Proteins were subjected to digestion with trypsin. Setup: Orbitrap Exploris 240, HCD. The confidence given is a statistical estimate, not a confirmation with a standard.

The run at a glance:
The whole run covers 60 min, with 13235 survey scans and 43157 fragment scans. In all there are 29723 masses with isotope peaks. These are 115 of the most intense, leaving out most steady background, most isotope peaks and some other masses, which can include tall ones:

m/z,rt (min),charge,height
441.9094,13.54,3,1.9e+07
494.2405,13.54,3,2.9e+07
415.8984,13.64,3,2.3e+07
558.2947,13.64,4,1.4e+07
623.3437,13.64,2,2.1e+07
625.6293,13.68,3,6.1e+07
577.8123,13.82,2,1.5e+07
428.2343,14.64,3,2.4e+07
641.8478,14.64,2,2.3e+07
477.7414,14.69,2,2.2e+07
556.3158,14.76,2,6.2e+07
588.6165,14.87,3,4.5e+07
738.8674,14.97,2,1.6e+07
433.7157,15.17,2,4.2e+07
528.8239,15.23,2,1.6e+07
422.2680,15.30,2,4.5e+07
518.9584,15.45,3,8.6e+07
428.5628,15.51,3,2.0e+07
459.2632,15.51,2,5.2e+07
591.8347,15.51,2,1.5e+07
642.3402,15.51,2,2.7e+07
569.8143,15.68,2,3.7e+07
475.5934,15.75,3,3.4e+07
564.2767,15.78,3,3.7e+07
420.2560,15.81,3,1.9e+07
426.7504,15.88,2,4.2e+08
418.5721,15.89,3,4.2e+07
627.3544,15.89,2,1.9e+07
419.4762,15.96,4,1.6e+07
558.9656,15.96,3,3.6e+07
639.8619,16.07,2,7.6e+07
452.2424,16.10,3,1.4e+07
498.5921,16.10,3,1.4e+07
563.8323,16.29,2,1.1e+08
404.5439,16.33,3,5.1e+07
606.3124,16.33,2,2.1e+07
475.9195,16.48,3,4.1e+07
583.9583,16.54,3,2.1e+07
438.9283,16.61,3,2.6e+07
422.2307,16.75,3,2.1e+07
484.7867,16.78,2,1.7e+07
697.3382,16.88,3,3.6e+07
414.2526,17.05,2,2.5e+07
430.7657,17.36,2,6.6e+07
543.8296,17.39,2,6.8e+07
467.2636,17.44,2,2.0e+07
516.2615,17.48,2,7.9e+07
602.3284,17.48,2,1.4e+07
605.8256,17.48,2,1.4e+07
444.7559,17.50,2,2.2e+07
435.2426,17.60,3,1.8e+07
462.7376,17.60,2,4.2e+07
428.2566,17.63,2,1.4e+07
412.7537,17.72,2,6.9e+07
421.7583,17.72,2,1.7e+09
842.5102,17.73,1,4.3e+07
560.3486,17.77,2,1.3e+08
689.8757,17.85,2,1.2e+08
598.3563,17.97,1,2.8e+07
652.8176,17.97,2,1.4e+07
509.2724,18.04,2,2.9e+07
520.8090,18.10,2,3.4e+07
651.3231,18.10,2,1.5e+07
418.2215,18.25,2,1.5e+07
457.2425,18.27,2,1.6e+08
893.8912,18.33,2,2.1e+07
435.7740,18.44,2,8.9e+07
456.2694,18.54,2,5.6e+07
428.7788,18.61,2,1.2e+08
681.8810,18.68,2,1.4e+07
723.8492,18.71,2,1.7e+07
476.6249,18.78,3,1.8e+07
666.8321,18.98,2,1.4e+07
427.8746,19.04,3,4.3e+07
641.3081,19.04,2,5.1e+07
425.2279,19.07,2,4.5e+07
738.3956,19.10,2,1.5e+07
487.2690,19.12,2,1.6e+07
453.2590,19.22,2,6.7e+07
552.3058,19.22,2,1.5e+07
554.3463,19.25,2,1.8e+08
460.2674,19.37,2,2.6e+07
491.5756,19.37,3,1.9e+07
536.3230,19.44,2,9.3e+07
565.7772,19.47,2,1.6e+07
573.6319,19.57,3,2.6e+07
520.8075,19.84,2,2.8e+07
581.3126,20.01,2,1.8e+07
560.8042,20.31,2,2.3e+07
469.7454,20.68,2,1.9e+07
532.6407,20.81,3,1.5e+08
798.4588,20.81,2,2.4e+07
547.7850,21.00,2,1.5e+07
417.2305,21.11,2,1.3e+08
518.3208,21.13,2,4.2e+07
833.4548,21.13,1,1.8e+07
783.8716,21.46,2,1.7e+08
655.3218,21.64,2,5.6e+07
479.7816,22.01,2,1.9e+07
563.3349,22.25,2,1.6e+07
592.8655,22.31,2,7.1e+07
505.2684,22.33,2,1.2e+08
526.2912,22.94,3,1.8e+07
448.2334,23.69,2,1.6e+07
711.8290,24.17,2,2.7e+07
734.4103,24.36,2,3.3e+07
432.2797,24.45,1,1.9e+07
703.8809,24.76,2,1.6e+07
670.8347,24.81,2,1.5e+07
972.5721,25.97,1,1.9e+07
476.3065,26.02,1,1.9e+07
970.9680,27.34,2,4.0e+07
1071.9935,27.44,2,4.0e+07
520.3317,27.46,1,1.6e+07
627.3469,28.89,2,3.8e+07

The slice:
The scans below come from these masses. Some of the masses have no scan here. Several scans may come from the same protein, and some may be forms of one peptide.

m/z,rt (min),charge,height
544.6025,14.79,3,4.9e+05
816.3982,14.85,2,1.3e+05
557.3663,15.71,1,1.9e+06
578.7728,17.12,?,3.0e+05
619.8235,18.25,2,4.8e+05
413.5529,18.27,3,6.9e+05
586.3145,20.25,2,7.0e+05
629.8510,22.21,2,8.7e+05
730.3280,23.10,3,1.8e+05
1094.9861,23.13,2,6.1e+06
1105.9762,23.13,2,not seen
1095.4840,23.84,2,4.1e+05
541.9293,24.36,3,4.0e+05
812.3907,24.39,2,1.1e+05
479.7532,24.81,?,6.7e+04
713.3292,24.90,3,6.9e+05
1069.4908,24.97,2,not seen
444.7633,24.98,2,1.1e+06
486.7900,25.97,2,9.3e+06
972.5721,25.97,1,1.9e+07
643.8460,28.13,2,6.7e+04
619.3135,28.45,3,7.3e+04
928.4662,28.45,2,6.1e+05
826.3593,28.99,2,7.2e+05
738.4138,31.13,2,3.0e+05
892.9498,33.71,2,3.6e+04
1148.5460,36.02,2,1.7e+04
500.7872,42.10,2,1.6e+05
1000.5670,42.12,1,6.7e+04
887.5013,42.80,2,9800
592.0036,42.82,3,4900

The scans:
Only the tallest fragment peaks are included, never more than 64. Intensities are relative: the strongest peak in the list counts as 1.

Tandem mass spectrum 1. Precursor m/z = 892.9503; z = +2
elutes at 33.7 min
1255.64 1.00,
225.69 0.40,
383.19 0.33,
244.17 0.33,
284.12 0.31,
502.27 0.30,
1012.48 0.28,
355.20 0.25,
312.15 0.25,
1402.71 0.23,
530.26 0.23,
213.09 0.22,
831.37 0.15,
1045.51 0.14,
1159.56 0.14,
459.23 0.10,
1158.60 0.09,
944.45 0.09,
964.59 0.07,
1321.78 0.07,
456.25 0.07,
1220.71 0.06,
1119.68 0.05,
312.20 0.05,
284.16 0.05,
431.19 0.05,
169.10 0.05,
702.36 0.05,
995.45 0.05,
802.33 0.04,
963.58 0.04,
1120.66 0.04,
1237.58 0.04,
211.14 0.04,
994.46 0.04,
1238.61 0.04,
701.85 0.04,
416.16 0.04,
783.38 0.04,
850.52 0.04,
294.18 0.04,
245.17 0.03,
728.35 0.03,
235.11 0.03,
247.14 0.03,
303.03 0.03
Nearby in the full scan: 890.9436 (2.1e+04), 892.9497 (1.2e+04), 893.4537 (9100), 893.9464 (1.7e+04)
Sequence: APDVFPLTICGNTPDPK, probability 0.99
Interpreted peaks:
y2 +PK	244.17
y4 +PD	456.25
y7 +GNT	728.35
y8 +C	831.37
y9 +I	944.45
y10 +T	1045.51
y11 +L	1158.60
y12 +P	1255.64
y13 +F	1402.71
y13²⁺	701.85
b2 +AP	169.10
b3 +D	284.12
b4 +V	383.19
b5 +F	530.26
y12-NH3	1238.61
a4	355.20
a5	502.27
internal PL	211.14
internal PD	213.09
internal VF	247.14
internal PDV	312.15
internal PDVF	459.23
y13²⁺ 13C	702.36

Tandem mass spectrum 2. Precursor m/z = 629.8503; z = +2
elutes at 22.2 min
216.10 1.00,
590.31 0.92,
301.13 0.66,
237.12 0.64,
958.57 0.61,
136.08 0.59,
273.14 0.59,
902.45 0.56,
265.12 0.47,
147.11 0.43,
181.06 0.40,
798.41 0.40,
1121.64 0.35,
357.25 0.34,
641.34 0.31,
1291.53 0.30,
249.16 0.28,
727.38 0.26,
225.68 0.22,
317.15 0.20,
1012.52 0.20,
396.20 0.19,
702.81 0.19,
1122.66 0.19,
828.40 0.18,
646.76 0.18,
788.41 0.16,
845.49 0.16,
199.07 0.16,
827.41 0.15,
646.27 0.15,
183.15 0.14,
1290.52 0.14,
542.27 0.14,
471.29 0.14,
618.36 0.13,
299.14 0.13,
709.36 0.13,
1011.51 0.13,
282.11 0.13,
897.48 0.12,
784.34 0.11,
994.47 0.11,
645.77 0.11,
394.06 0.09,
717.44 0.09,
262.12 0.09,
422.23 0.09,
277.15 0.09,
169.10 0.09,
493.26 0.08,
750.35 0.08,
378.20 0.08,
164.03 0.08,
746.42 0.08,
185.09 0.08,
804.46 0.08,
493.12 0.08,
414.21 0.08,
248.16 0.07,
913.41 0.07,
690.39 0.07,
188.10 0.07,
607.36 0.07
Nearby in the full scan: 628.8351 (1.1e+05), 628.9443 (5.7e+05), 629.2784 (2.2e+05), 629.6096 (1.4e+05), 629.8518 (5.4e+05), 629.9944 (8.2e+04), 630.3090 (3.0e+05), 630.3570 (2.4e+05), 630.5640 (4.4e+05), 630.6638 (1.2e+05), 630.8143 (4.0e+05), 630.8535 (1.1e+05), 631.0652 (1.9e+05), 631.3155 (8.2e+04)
Sequence: HYLQVFNPIK, probability 0.99
Interpreted peaks:
y1 +K	147.11
y3 +PI	357.25
y4 +N	471.29
y5 +F	618.36
y6 +V	717.44
y7 +Q	845.49
y8 +L	958.57
y9 +Y	1121.64
b2 +HY	301.13
b3 +L	414.21
b4 +Q	542.27
b5 +V	641.34
b6 +F	788.41
b7 +N	902.45
b3-H2O	396.20
a2	273.14
immonium Y	136.08

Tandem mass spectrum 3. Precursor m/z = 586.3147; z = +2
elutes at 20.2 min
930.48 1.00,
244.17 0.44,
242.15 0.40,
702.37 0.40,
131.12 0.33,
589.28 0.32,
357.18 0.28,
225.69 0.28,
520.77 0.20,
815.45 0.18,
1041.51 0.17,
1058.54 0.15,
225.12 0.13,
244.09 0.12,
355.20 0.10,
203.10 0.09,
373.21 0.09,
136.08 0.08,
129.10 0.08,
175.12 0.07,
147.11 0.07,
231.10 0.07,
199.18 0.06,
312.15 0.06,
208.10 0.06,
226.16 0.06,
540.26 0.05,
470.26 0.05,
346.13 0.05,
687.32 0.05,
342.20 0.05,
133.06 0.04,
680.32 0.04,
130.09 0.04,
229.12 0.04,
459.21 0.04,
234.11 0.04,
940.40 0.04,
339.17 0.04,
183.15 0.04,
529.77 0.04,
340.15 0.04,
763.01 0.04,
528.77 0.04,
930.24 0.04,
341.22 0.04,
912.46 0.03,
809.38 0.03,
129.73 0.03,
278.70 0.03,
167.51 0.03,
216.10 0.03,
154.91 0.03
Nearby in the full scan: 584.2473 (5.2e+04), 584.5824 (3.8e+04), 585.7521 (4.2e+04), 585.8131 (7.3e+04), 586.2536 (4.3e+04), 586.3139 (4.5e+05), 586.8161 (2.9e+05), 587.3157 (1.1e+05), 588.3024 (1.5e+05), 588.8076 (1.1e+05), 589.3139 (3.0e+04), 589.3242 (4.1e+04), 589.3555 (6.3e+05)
Sequence: IQDILSEEPK, probability 0.99
Interpreted peaks:
y1 +K	147.11
y2 +P	244.17
y3 +E	373.21
y5 +SE	589.28
y6 +L	702.37
y7 +I	815.45
y8 +D	930.48
y9 +Q	1058.54
y9²⁺	529.77
b2 +IQ	242.15
b3 +D	357.18
b4 +I	470.26
y1-H2O	129.10
y1-NH3	130.09
y2-H2O	226.16
y3-H2O	355.20
y8-H2O	912.46
y9-NH3	1041.51
y9-H2O²⁺	520.77
b2-NH3	225.12
b3-H2O	339.17
b3-NH3	340.15
internal QD-CO	216.10
internal DI	229.12
internal QD	244.09
internal DIL	342.20
internal SEE	346.13
internal LSEE	459.21

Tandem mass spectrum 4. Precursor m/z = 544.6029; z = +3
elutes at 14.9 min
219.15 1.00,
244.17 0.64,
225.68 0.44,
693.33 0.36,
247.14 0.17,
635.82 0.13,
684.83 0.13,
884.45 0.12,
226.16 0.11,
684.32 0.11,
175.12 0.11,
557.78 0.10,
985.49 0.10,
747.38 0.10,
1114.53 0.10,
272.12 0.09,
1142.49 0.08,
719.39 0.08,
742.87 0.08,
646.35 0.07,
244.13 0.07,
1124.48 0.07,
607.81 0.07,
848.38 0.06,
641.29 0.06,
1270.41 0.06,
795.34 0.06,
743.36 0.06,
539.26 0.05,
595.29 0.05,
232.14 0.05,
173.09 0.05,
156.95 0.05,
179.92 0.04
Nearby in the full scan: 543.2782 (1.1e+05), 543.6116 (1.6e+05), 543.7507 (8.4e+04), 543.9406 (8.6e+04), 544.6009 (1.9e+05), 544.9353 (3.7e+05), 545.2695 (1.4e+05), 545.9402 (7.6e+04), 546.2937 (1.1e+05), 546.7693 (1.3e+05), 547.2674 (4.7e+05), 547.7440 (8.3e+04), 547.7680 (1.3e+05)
Sequence: FVDGVETHTATTEPK, probability 0.99
Interpreted peaks:
y2 +PK	244.17
y6	646.35
y7 +T	747.38
y8 +H	884.45
y9 +T	985.49
y10 +E	1114.53
y10²⁺	557.78
y12²⁺ +GV	635.82
y13²⁺ +D	693.33
y14²⁺ +V	742.87
b2 +FV	247.14
y2-H2O	226.16
y13-H2O²⁺	684.32
a2	219.15
internal TA	173.09
internal VDG	272.12
y13-H2O²⁺ 13C	684.83

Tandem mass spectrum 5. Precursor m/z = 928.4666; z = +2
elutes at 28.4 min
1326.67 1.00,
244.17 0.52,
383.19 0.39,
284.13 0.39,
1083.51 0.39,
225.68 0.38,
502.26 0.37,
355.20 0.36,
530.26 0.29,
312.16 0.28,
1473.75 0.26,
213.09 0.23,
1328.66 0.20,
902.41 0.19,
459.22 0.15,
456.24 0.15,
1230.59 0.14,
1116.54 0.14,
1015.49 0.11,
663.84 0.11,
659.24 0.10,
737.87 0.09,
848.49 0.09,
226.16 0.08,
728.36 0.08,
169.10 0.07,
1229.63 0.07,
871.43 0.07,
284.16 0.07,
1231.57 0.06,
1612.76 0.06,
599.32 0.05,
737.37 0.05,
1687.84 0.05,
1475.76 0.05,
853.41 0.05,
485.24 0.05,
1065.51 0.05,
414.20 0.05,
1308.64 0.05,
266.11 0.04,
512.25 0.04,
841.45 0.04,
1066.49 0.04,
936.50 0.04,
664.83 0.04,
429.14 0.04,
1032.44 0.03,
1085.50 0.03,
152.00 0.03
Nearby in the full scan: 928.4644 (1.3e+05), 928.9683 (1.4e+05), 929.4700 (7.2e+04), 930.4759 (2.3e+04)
Against scan 1, this peptide measures about 71.03 Da heavier. Shared peaks include scan 1's b2, b3, b4, b5, y2, y4 and y7. Shifted by that mass: that scan's y8 to 902.41, y9 to 1015.49, y10 to 1116.54, y11 to 1229.63, y12 to 1326.67.
Sequence: APDVFPLTIC(pam)GNTPDPK, probability 0.99
Interpreted peaks:
y2 +PK	244.17
y4 +PD	456.24
y7 +GNT	728.36
y8 +C(pam)	902.41
y9 +I	1015.49
y10 +T	1116.54
y11 +L	1229.63
y12 +P	1326.67
y12²⁺	663.84
y13 +F	1473.75
y13²⁺	737.37
y15 +DV	1687.84
b2 +AP	169.10
b3 +D	284.13
b4 +V	383.19
b5 +F	530.26
b8 +PLT	841.45
b15	1612.76
y2-H2O	226.16
b3-H2O	266.11
b5-H2O	512.25
a4	355.20
a5	502.26
internal PD	213.09
internal PDV	312.16
internal PDVF	459.22

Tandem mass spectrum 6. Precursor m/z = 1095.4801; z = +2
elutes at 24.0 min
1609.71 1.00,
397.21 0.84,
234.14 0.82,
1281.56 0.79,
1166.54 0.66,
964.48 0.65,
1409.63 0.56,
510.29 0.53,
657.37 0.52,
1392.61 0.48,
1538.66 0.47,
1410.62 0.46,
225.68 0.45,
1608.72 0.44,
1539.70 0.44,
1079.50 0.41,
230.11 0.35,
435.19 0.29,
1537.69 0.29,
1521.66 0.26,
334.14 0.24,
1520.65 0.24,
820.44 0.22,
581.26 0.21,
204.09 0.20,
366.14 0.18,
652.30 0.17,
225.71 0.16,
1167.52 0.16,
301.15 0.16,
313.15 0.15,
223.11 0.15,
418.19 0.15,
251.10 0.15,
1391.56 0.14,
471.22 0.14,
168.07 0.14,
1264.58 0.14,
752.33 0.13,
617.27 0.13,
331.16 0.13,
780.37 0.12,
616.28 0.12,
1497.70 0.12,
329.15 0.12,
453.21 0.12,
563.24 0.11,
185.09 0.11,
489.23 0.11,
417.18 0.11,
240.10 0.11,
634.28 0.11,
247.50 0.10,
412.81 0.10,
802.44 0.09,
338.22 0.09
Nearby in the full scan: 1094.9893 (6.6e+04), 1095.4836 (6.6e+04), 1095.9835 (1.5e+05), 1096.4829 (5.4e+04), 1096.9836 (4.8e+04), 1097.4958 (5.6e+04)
Sequence: YSTTQAQQDSDGSYFLYSK isolated at M+1, probability 0.55 or YSTTQAQQ(deam)DSDGSYFLYSK, probability 0.30 or YSTTQAQ(deam)QDSDGSYFLYSK, probability 0.05
Interpreted peaks under the best match:
y2 +SK	234.14
y3 +Y	397.21
y4 +L	510.29
y5 +F	657.37
y6 +Y	820.44
y8 +GS	964.48
y9 +D	1079.50
y10 +S	1166.54
y11 +D	1281.56
y12 +Q	1409.63
y13 +Q	1537.69
y14 +A	1608.72
b2 +YS	251.10
b4 +TT	453.21
b5 +Q	581.26
b6 +A	652.30
b7 +Q	780.37
y12-NH3	1392.61
y13-NH3	1520.65
b3-H2O	334.14
b4-H2O	435.19
b5-H2O	563.24
b6-H2O	634.28
a2	223.11
internal TQ	230.11
internal TQA	301.15
internal TTQ-H2O	313.15
internal TTQ	331.16
y13-NH3 13C	1521.66
y14 13C	1609.71

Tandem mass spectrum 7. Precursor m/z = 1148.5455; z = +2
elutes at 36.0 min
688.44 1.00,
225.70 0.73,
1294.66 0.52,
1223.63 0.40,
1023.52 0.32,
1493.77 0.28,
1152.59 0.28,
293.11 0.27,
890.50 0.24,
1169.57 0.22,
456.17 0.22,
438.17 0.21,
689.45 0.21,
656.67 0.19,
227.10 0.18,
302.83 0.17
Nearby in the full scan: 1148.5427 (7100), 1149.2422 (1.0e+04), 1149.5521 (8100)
Sequence: EYYFAEAQAADFSDPAFILK, probability 0.90
Interpreted peaks:
y6	688.44
y8 +SD	890.50
y10 +DF	1152.59
y11 +A	1223.63
y12 +A	1294.66
y14 +AQ	1493.77
b2 +EY	293.11
b3 +Y	456.17
b3-H2O	438.17

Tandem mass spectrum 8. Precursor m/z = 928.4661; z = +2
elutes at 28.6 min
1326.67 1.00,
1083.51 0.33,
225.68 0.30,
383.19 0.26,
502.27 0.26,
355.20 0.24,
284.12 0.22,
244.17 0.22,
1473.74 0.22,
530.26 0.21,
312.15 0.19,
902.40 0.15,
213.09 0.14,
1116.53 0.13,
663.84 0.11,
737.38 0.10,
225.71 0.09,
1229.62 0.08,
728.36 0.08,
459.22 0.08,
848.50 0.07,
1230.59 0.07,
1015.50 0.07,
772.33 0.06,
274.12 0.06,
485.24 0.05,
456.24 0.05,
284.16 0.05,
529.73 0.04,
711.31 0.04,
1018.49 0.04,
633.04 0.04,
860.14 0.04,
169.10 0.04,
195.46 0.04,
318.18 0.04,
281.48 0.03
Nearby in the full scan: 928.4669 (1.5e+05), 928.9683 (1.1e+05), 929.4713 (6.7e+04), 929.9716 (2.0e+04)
The same precursor as scan 5 and at about the same time. Shared peaks include scan 5's y8, y9, y10, y11, y12, y12²⁺, y13 and y13²⁺.
Sequence: APDVFPLTIC(pam)GNTPDPK, probability 0.99
Interpreted peaks:
y2 +PK	244.17
y4 +PD	456.24
y7 +GNT	728.36
y8 +C(pam)	902.40
y9 +I	1015.50
y10 +T	1116.53
y11 +L	1229.62
y12 +P	1326.67
y12²⁺	663.84
y13 +F	1473.74
y13²⁺	737.38
b2 +AP	169.10
b3 +D	284.12
b4 +V	383.19
b5 +F	530.26
a4	355.20
a5	502.27
internal PD	213.09
internal PDV	312.15
internal PDVF	459.22

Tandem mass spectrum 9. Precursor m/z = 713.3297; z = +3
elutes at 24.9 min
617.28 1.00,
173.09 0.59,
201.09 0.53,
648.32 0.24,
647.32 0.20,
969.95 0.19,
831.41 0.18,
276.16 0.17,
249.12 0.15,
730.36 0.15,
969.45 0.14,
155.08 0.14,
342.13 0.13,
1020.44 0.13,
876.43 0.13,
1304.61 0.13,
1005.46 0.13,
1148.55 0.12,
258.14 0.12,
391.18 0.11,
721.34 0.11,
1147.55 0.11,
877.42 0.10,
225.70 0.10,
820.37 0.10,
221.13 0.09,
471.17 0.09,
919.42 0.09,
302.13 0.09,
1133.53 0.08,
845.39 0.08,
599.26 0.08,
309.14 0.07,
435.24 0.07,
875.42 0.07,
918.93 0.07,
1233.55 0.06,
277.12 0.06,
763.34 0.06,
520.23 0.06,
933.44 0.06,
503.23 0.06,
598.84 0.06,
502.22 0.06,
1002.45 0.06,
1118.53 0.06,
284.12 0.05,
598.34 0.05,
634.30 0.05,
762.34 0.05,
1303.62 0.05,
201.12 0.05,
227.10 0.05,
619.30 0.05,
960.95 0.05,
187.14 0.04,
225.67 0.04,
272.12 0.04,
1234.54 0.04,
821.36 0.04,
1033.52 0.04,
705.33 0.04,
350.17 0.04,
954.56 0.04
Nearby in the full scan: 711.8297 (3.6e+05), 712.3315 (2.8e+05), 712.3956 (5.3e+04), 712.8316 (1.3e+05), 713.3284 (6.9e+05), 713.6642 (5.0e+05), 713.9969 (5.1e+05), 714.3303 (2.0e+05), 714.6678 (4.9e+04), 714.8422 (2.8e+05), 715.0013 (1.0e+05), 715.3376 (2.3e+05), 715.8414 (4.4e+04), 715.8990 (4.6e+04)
Sequence: AETFTFHADIC(pam)TLPEDEK, probability 0.99
Interpreted peaks:
y2 +EK	276.16
y3 +D	391.18
y4 +E	520.23
y5 +P	617.28
y5²⁺	309.14
y6 +L	730.36
y7 +T	831.41
y8 +C(pam)	1005.46
y8²⁺	503.23
y9 +I	1118.53
y10 +D	1233.55
y11 +A	1304.61
y12²⁺ +H	721.34
y14²⁺ +TF	845.39
y15²⁺ +F	918.93
y16²⁺ +T	969.45
b2 +AE	201.09
b3 +T	302.13
b9	1020.44
b10 +I	1133.53
y2-H2O	258.14
y4-H2O	502.22
y5-H2O	599.26
y16-NH3²⁺	960.95
b3-H2O	284.12
a2	173.09
internal TF-CO	221.13
internal PE	227.10
internal TF	249.12
internal PED	342.13
internal TFT	350.17
internal PEDE	471.17
y15²⁺ 13C	919.42
y16²⁺ 13C	969.95
Another precursor seems to contribute: FEDGVLDPDYPR, charge 2, m/z 711.83; its peaks: b2 277.12, y3 435.24, y5 647.32, y6 762.34, y7 875.42

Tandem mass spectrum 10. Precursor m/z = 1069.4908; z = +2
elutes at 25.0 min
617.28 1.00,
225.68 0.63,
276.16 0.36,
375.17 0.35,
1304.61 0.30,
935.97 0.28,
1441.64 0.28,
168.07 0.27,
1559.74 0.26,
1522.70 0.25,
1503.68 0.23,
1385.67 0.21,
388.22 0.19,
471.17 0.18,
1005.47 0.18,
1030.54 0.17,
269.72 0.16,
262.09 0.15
Same neutral mass as scan 9, in a different charge state and at about the same time. The peaks in common include scan 9's y2, y5, y8 and y11.
Sequence: AETFTFHADIC(pam)TLPEDEK, probability 0.90
Interpreted peaks:
y2 +EK	276.16
y5 +PED	617.28
y8 +C(pam)TL	1005.47
y11 +ADI	1304.61
y12 +H	1441.64
b13-H2O	1503.68
internal PEDE	471.17

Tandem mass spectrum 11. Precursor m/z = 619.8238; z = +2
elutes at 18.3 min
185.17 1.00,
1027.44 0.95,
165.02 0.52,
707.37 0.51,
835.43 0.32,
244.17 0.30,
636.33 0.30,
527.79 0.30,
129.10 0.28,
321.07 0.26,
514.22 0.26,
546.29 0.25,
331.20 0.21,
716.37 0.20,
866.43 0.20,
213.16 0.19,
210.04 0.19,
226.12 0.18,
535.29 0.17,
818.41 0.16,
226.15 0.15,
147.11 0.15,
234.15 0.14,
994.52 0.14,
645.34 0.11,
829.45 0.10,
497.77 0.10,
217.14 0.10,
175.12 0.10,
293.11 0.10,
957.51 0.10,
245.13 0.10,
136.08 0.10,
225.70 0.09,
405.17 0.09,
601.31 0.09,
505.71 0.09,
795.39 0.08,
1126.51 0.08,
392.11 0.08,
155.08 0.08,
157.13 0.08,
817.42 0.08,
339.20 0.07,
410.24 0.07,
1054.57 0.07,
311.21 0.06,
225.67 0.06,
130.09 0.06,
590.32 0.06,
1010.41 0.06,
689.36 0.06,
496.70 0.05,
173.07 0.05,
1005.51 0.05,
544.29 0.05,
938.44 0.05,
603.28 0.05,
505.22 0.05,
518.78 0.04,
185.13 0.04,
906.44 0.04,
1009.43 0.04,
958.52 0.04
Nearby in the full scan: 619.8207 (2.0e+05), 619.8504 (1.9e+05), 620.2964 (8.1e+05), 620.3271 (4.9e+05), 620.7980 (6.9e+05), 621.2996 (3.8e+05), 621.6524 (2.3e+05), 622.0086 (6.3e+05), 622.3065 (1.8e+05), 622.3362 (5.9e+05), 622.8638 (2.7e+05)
Sequence: FPKADFAEVSK, probability 0.90
Interpreted peaks:
y1 +K	147.11
y2 +S	234.15
y7	795.39
y8 +A	866.43
y9 +K	994.52
y9²⁺	497.77
y10²⁺ +P	546.29
b2 +FP	245.13
b8	906.44
b9 +V	1005.51
y1-H2O	129.10
y1-NH3	130.09
a2	217.14
Another precursor seems to contribute: ALPGALATSGQPR, charge 2, m/z 619.85; its peaks: y1 175.12, b2 185.13, b4 339.20, b5 410.24, y5 544.29, y6 645.34, y7 716.37, y8 829.45, y11 1054.57

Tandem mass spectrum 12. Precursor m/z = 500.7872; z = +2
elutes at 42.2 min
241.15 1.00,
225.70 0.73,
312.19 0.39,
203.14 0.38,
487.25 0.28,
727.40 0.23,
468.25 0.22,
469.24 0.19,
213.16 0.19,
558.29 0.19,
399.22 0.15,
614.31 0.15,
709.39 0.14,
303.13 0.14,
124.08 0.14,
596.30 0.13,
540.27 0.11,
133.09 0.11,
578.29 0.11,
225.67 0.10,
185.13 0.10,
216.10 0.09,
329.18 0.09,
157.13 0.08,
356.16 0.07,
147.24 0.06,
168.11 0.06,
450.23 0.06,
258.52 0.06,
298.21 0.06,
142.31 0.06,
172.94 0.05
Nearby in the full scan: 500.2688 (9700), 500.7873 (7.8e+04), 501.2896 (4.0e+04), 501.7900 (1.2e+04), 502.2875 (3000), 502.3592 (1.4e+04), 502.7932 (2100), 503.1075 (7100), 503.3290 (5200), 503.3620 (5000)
Sequence: (fo)-LVASSQLALA, probability 0.90
Interpreted peaks:
y2 +LA	203.14
b2 +(fo)-LV	241.15
b3 +A	312.19
b4 +S	399.22
b6 +SQ	614.31
b7 +L	727.40
y2-H2O	185.13
b5-H2O	468.25
b6-H2O	596.30
b7-H2O	709.39
a2	213.16
internal SQ	216.10
internal LAL	298.21
internal SSQ	303.13
internal SQL	329.18

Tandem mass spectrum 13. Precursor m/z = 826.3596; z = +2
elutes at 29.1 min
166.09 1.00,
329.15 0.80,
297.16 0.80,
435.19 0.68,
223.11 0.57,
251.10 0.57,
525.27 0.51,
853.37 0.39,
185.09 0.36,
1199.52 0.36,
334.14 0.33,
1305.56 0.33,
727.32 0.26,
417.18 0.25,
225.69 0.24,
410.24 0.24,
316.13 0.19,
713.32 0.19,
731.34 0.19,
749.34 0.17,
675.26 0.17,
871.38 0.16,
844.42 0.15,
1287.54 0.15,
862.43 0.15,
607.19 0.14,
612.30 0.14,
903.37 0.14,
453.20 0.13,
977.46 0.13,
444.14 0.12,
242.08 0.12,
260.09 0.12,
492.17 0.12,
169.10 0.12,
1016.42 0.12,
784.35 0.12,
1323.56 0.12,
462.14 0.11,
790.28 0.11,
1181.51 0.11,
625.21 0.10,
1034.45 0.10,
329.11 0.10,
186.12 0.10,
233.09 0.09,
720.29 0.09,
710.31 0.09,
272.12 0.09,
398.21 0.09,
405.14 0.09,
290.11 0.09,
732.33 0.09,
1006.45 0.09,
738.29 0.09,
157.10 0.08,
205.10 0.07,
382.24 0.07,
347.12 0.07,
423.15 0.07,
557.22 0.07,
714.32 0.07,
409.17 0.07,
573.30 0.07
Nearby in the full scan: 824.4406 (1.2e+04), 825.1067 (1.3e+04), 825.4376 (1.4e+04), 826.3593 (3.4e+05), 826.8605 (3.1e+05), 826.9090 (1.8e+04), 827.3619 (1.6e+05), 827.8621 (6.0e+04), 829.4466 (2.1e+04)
Sequence: YSTTPAQLDSDGSYF, probability 0.99
Interpreted peaks:
y1 +F	166.09
y2 +Y	329.15
y6	675.26
y7 +D	790.28
y8 +L	903.37
y11 +PAQ	1199.52
b2 +YS	251.10
b4 +TT	453.20
b7 +PAQ	749.34
b8 +L	862.43
b9 +D	977.46
b13	1323.56
y11-H2O	1181.51
b2-H2O	233.09
b3-H2O	334.14
b4-H2O	435.19
b7-H2O	731.34
b8-H2O	844.42
b13-H2O	1305.56
a2	223.11
internal PA	169.10
internal SDG-H2O	242.08
internal SDG	260.09
internal PAQ	297.16
internal SDGS	347.12
internal TPAQ	398.21
internal PAQL	410.24
internal DGSY	423.15
internal PAQLD	525.27
internal PAQLDS	612.30

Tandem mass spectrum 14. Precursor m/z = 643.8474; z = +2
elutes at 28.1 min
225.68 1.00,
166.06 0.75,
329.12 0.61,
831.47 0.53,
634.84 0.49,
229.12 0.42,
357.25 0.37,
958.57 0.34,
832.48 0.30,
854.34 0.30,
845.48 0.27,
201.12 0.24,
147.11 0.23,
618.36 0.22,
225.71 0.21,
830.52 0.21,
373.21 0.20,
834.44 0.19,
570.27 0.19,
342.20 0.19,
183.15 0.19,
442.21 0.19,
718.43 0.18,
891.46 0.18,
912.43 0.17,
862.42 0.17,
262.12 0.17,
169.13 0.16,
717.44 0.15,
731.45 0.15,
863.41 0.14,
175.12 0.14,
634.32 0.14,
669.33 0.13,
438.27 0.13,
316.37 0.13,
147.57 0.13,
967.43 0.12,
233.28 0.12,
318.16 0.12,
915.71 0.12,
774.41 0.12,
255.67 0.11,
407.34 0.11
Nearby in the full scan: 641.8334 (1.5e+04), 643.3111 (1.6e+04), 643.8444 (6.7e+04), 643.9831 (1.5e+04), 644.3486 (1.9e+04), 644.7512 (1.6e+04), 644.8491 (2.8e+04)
Compared with scan 2, the neutral mass is about 27.99 Da heavier. The peaks in common include scan 2's y1, y3, y5, y6, y7 and y8. Shifted by that mass: scan 2's b2 to 329.12, b3 to 442.21, b4 to 570.27, b5 to 669.33.
Sequence: (fo)-HYLQVFNPIK, probability 0.90
Interpreted peaks:
y1 +K	147.11
y3 +PI	357.25
y5 +FN	618.36
y6 +V	717.44
y7 +Q	845.48
y8 +L	958.57
b1 +(fo)-H	166.06
b2 +Y	329.12
b3 +L	442.21
b4 +Q	570.27
b5 +V	669.33
b7-H2O	912.43
parent-H2O²⁺	634.84

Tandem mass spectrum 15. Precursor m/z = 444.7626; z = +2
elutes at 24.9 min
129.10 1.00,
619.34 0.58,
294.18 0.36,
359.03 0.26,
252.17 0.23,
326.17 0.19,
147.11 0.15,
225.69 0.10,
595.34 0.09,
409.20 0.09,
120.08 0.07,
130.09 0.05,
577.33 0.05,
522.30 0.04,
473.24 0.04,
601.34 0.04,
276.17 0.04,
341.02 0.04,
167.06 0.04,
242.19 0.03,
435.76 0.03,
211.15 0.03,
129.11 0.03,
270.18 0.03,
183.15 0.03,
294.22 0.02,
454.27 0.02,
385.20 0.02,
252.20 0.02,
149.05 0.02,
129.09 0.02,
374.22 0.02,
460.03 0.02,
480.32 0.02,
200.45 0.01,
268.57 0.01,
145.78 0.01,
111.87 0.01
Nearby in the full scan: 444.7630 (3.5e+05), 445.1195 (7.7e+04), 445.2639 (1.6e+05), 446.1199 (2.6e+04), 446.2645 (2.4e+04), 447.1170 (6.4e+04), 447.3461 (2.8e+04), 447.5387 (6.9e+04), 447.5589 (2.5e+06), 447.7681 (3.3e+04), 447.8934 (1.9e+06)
Sequence: AVVPLDFK, probability 0.99
Interpreted peaks:
y1 +K	147.11
y2 +F	294.18
y4 +LD	522.30
y5 +P	619.34
b3 +AVV	270.18
b5 +PL	480.32
b6 +D	595.34
y1-H2O	129.10
y1-NH3	130.09
y2-H2O	276.17
y5-H2O	601.34
b3-H2O	252.17
b6-H2O	577.33
a3	242.19
parent-H2O²⁺	435.76
internal PL-CO	183.15
internal PL	211.15
internal PLD	326.17
internal PLDF	473.24
immonium F	120.08

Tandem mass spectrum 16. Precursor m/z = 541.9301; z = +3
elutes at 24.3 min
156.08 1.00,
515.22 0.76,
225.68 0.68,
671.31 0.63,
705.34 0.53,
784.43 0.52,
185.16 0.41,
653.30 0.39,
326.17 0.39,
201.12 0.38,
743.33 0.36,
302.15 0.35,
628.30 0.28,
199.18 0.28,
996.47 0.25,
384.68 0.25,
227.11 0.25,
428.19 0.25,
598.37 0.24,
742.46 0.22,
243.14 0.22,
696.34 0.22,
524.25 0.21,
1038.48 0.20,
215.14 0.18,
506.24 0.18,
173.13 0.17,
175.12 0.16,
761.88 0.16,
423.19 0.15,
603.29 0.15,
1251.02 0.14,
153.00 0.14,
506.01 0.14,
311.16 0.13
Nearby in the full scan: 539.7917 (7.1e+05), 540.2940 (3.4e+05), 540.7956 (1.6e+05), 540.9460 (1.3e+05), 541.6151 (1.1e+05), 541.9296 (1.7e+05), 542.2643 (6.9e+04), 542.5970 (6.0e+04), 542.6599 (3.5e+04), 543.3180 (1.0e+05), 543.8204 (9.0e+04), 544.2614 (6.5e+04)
Sequence: GDIHTFPLDLSNSAH, probability 0.99
Interpreted peaks:
y1 +H	156.08
y2 +A	227.11
y4 +NS	428.19
y5 +S	515.22
y6 +L	628.30
y7 +D	743.33
b4	423.19
b5 +T	524.25
b6 +F	671.31
b7²⁺ +P	384.68
b9 +LD	996.47
b5-H2O	506.24
b6-H2O	653.30
internal LS-CO	173.13
internal LS	201.12
internal PLD	326.17

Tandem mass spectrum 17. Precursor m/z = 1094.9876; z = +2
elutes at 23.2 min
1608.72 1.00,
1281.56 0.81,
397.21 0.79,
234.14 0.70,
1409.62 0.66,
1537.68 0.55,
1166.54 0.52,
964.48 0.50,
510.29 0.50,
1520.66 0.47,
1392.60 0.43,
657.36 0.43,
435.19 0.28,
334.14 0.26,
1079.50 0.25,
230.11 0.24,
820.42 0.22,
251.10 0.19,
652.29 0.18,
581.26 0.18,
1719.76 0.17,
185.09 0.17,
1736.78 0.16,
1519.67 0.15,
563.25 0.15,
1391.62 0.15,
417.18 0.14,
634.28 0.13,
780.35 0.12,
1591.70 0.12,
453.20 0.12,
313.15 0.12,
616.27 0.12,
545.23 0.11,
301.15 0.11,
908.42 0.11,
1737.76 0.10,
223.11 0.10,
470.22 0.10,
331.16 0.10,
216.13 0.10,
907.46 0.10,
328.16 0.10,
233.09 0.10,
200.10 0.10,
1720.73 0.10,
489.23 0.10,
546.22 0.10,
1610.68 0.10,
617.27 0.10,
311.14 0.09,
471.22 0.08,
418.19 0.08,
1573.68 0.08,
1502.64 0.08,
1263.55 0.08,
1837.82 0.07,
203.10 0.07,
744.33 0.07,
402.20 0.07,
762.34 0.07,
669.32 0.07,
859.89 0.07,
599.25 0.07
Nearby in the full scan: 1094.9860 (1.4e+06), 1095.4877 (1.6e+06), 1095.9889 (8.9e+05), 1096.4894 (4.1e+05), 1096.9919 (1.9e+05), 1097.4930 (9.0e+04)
Sequence: YSTTQAQQDSDGSYFLYSK, probability 0.99
Interpreted peaks:
y2 +SK	234.14
y3 +Y	397.21
y4 +L	510.29
y5 +F	657.36
y6 +Y	820.42
y7 +S	907.46
y8 +G	964.48
y9 +D	1079.50
y10 +S	1166.54
y11 +D	1281.56
y12 +Q	1409.62
y13 +Q	1537.68
y14 +A	1608.72
y15 +Q	1736.78
y16 +T	1837.82
b2 +YS	251.10
b5 +TTQ	581.26
b6 +A	652.29
b7 +Q	780.35
y2-H2O	216.13
y11-H2O	1263.55
y12-H2O	1391.62
y12-NH3	1392.60
y13-H2O	1519.67
y13-NH3	1520.66
y14-NH3	1591.70
y15-NH3	1719.76
y15-H2O²⁺	859.89
b2-H2O	233.09
b3-H2O	334.14
b4-H2O	435.19
b5-H2O	563.25
b6-H2O	634.28
b7-H2O	762.34
a2	223.11
internal TT-H2O	185.09
internal QA	200.10
internal TT	203.10
internal TQ	230.11
internal TQA	301.15
internal TTQ-H2O	313.15
internal QAQ	328.16
internal TTQ	331.16
internal TTQA	402.20
internal STTQ	418.19

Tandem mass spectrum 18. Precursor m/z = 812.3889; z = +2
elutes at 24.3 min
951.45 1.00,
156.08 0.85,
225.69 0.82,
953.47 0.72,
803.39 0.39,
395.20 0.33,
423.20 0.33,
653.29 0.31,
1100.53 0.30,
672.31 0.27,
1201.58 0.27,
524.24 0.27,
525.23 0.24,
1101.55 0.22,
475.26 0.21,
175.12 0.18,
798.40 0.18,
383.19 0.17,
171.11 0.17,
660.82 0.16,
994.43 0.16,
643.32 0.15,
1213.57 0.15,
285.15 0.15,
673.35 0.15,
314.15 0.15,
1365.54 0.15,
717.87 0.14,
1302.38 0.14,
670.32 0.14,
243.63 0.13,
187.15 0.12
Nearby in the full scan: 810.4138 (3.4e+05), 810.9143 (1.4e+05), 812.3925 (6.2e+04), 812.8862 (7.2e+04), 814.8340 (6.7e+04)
Same neutral mass as scan 16, in a different charge state and at about the same time. The peaks in common include scan 16's b4, b5 and y1.
Sequence: GDIHTFPLDLSNSAH, probability 0.85 or another sequence or form, probability 0.15
Interpreted peaks:
y1 +H	156.08
y3 +SA	314.15
y9	953.47
y10 +F	1100.53
y11 +T	1201.58
b4	423.20
b5 +T	524.24
y12-H2O²⁺	660.82
a4	395.20
parent-H2O²⁺	803.39

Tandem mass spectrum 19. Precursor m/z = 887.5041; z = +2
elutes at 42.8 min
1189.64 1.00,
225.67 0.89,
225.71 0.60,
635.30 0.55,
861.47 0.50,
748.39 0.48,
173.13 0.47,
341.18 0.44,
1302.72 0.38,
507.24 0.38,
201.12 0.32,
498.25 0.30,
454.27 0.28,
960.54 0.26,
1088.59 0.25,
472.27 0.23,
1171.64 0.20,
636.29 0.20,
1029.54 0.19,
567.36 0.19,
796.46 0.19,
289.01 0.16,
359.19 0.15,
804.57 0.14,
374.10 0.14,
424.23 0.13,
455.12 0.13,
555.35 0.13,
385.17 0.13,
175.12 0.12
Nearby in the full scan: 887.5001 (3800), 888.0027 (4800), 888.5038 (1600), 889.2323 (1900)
Sequence: SIASLLTQVLLGAGDSTK, probability 0.99
Interpreted peaks:
y5	507.24
y7 +GA	635.30
y8 +L	748.39
y9 +L	861.47
y10 +V	960.54
y11 +Q	1088.59
y12 +T	1189.64
y13 +L	1302.72
b2 +SI	201.12
b4 +AS	359.19
b5 +L	472.27
b4-H2O	341.18
b5-H2O	454.27
b8-H2O	796.46
a2	173.13

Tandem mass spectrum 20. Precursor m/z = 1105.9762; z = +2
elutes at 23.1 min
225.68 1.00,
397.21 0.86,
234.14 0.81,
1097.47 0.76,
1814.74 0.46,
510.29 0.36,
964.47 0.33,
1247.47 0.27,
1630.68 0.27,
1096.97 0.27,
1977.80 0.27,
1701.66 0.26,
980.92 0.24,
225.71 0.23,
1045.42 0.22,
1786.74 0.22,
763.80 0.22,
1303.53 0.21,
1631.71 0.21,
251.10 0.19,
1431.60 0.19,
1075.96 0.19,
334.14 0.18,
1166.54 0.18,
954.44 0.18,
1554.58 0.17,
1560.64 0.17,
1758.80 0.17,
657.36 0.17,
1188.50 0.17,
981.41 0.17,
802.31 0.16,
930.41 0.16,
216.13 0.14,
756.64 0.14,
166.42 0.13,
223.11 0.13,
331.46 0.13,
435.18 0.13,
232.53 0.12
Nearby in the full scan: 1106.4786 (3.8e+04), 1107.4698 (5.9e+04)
Against scan 17, this peptide measures about 21.98 Da heavier. Recurring here: that scan's b2, y2, y3, y4, y5, y8 and y10. Shifted by that mass: that scan's y11 to 1303.53, y12 to 1431.60, y14 to 1630.68.
Sequence: YSTTQAQQDSDGSYFLYSK + a sodium ion in place of a proton (+21.982 Da) (site open), probability 0.90
Interpreted peaks:
y2 +SK	234.14
y3 +Y	397.21
y4 +L	510.29
y5 +F	657.36
y8 +GSY	964.47
y10 +SD	1166.54
y11 +D(na)	1303.53
y12 +Q	1431.60
y14 +AQ	1630.68
y16²⁺ +TQ	930.41
y17²⁺ +T	980.92
b2 +YS	251.10
b9	1045.42
b11 +SD	1247.47
b14 +GSY	1554.58
b15 +F	1701.66
b16 +L	1814.74
b17 +Y	1977.80
y2-H2O	216.13
b3-H2O	334.14
b4-H2O	435.18
a2	223.11
a16	1786.74
parent-H2O²⁺	1096.97
parent-NH3²⁺	1097.47

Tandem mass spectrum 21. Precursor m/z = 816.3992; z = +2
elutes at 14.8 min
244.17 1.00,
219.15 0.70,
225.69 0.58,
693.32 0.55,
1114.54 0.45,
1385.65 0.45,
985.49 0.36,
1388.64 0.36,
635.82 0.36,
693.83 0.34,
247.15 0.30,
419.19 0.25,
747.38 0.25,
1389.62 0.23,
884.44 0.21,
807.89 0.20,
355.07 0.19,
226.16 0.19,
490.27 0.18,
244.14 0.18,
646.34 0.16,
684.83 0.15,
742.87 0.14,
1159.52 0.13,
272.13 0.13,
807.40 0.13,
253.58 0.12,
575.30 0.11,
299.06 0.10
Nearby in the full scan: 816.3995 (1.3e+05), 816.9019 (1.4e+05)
Same neutral mass as scan 4, at another charge and at about the same time. Shared peaks include that scan's y6, y7, y8, y9, y10, y12²⁺, y13²⁺ and y14²⁺.
Sequence: FVDGVETHTATTEPK, probability 0.99
Interpreted peaks:
y2 +PK	244.17
y5 +TTE	575.30
y6 +A	646.34
y7 +T	747.38
y8 +H	884.44
y9 +T	985.49
y10 +E	1114.54
y12²⁺ +GV	635.82
y13 +D	1385.65
y13²⁺	693.32
y14²⁺ +V	742.87
b2 +FV	247.15
b4 +DG	419.19
b13	1388.64
y2-H2O	226.16
a2	219.15
parent-H2O²⁺	807.40
parent-NH3²⁺	807.89
internal VDG	272.13

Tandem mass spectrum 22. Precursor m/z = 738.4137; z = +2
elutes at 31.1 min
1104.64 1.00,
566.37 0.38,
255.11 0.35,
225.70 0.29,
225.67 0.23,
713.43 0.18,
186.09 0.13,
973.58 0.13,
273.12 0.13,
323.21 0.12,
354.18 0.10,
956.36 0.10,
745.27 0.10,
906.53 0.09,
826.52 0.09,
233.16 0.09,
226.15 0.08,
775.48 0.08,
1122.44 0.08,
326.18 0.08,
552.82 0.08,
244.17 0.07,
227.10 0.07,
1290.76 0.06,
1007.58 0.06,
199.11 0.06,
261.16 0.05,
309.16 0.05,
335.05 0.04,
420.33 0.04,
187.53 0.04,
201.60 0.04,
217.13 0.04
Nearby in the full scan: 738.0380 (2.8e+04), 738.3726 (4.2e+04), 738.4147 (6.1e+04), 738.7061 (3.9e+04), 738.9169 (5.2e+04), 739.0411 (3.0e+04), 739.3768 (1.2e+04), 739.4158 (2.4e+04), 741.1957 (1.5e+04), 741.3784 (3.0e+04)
Sequence: GQSVPTFAVTSLLR, probability 0.90
Interpreted peaks:
y8	906.53
y9 +T	1007.58
y10 +P	1104.64
y10²⁺	552.82
y12 +SV	1290.76
b2 +GQ	186.09
b3 +S	273.12
b3-H2O	255.11
b4-H2O	354.18
internal PT	199.11

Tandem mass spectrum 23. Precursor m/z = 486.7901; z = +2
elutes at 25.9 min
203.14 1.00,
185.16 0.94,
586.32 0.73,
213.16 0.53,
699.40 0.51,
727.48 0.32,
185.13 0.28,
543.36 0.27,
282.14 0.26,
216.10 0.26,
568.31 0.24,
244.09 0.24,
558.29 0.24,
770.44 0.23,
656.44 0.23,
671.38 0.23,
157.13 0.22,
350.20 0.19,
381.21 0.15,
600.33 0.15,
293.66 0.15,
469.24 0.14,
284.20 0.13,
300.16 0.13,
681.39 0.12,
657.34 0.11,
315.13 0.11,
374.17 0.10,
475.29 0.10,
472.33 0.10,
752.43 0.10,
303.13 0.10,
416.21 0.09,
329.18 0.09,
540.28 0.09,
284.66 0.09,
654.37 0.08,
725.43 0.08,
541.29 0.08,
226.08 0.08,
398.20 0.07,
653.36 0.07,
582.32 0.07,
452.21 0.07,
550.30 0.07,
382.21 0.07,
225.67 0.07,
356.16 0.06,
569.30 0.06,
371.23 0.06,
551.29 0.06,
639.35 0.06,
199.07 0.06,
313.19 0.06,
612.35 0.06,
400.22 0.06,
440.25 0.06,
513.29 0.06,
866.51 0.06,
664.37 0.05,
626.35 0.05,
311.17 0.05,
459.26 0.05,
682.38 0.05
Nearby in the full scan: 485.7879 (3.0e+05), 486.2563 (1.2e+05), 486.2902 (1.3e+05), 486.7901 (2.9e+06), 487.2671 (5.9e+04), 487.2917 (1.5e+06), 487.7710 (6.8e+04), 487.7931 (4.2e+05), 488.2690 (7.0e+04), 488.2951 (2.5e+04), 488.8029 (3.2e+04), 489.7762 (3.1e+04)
Relative to scan 12, the neutral mass is about 27.99 Da lighter. Recurring here: that scan's y2. Moved by the same mass: that scan's b2 to 213.16, b3 to 284.20, b4 to 371.23, b6 to 586.32, b7 to 699.40.
Sequence: LVASSQLALA, probability 0.99
Interpreted peaks:
y2 +LA	203.14
b2 +LV	213.16
b3 +A	284.20
b4 +S	371.23
b6 +SQ	586.32
b7 +L	699.40
b8 +A	770.44
y2-H2O	185.13
y7-H2O	671.38
b5-H2O	440.25
b6-H2O	568.31
b7-H2O	681.39
b7-NH3	682.38
b8-H2O	752.43
a2	185.16
internal SQ	216.10
internal SSQ	303.13
internal SQL-H2O	311.17
internal QLA	313.19
internal SQL	329.18
internal ASSQ	374.17
internal SQLA	400.22
internal SSQL	416.21
Another precursor seems to contribute: NEALAALLR, charge 2, m/z 485.79; its peaks: b2 244.09, b3 315.13, y4 472.33, y5 543.36, y6 656.44, y7 727.48

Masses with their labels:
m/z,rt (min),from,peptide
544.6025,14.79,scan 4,FVDGVETHTATTEPK
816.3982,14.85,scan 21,FVDGVETHTATTEPK
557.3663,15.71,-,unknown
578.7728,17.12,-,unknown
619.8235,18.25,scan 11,FPKADFAEVSK
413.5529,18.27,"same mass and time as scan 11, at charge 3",FPKADFAEVSK
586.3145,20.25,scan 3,IQDILSEEPK
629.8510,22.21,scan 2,HYLQVFNPIK
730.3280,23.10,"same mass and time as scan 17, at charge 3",YSTTQAQQDSDGSYFLYSK
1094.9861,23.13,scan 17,YSTTQAQQDSDGSYFLYSK
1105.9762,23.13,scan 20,YSTTQAQQDSDGSYFLYSK with a sodium ion in place of a proton (+21.982 Da); the site is not settled
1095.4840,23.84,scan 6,YSTTQAQQDSDGSYFLYSK isolated at M+1 (modification uncertain)
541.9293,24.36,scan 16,GDIHTFPLDLSNSAH
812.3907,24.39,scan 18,GDIHTFPLDLSNSAH
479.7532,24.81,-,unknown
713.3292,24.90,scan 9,AETFTFHADIC(pam)TLPEDEK
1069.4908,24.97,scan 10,AETFTFHADIC(pam)TLPEDEK
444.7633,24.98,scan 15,AVVPLDFK
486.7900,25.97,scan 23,LVASSQLALA
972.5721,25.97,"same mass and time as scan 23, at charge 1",LVASSQLALA
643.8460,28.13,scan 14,(fo)-HYLQVFNPIK
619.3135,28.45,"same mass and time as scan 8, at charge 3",APDVFPLTIC(pam)GNTPDPK
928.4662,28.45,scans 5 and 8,APDVFPLTIC(pam)GNTPDPK
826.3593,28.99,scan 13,YSTTPAQLDSDGSYF
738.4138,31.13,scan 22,GQSVPTFAVTSLLR
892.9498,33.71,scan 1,APDVFPLTICGNTPDPK
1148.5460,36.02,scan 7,EYYFAEAQAADFSDPAFILK
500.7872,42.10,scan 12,(fo)-LVASSQLALA
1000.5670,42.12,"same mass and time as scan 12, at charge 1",(fo)-LVASSQLALA
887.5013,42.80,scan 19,SIASLLTQVLLGAGDSTK
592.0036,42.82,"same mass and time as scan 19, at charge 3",SIASLLTQVLLGAGDSTK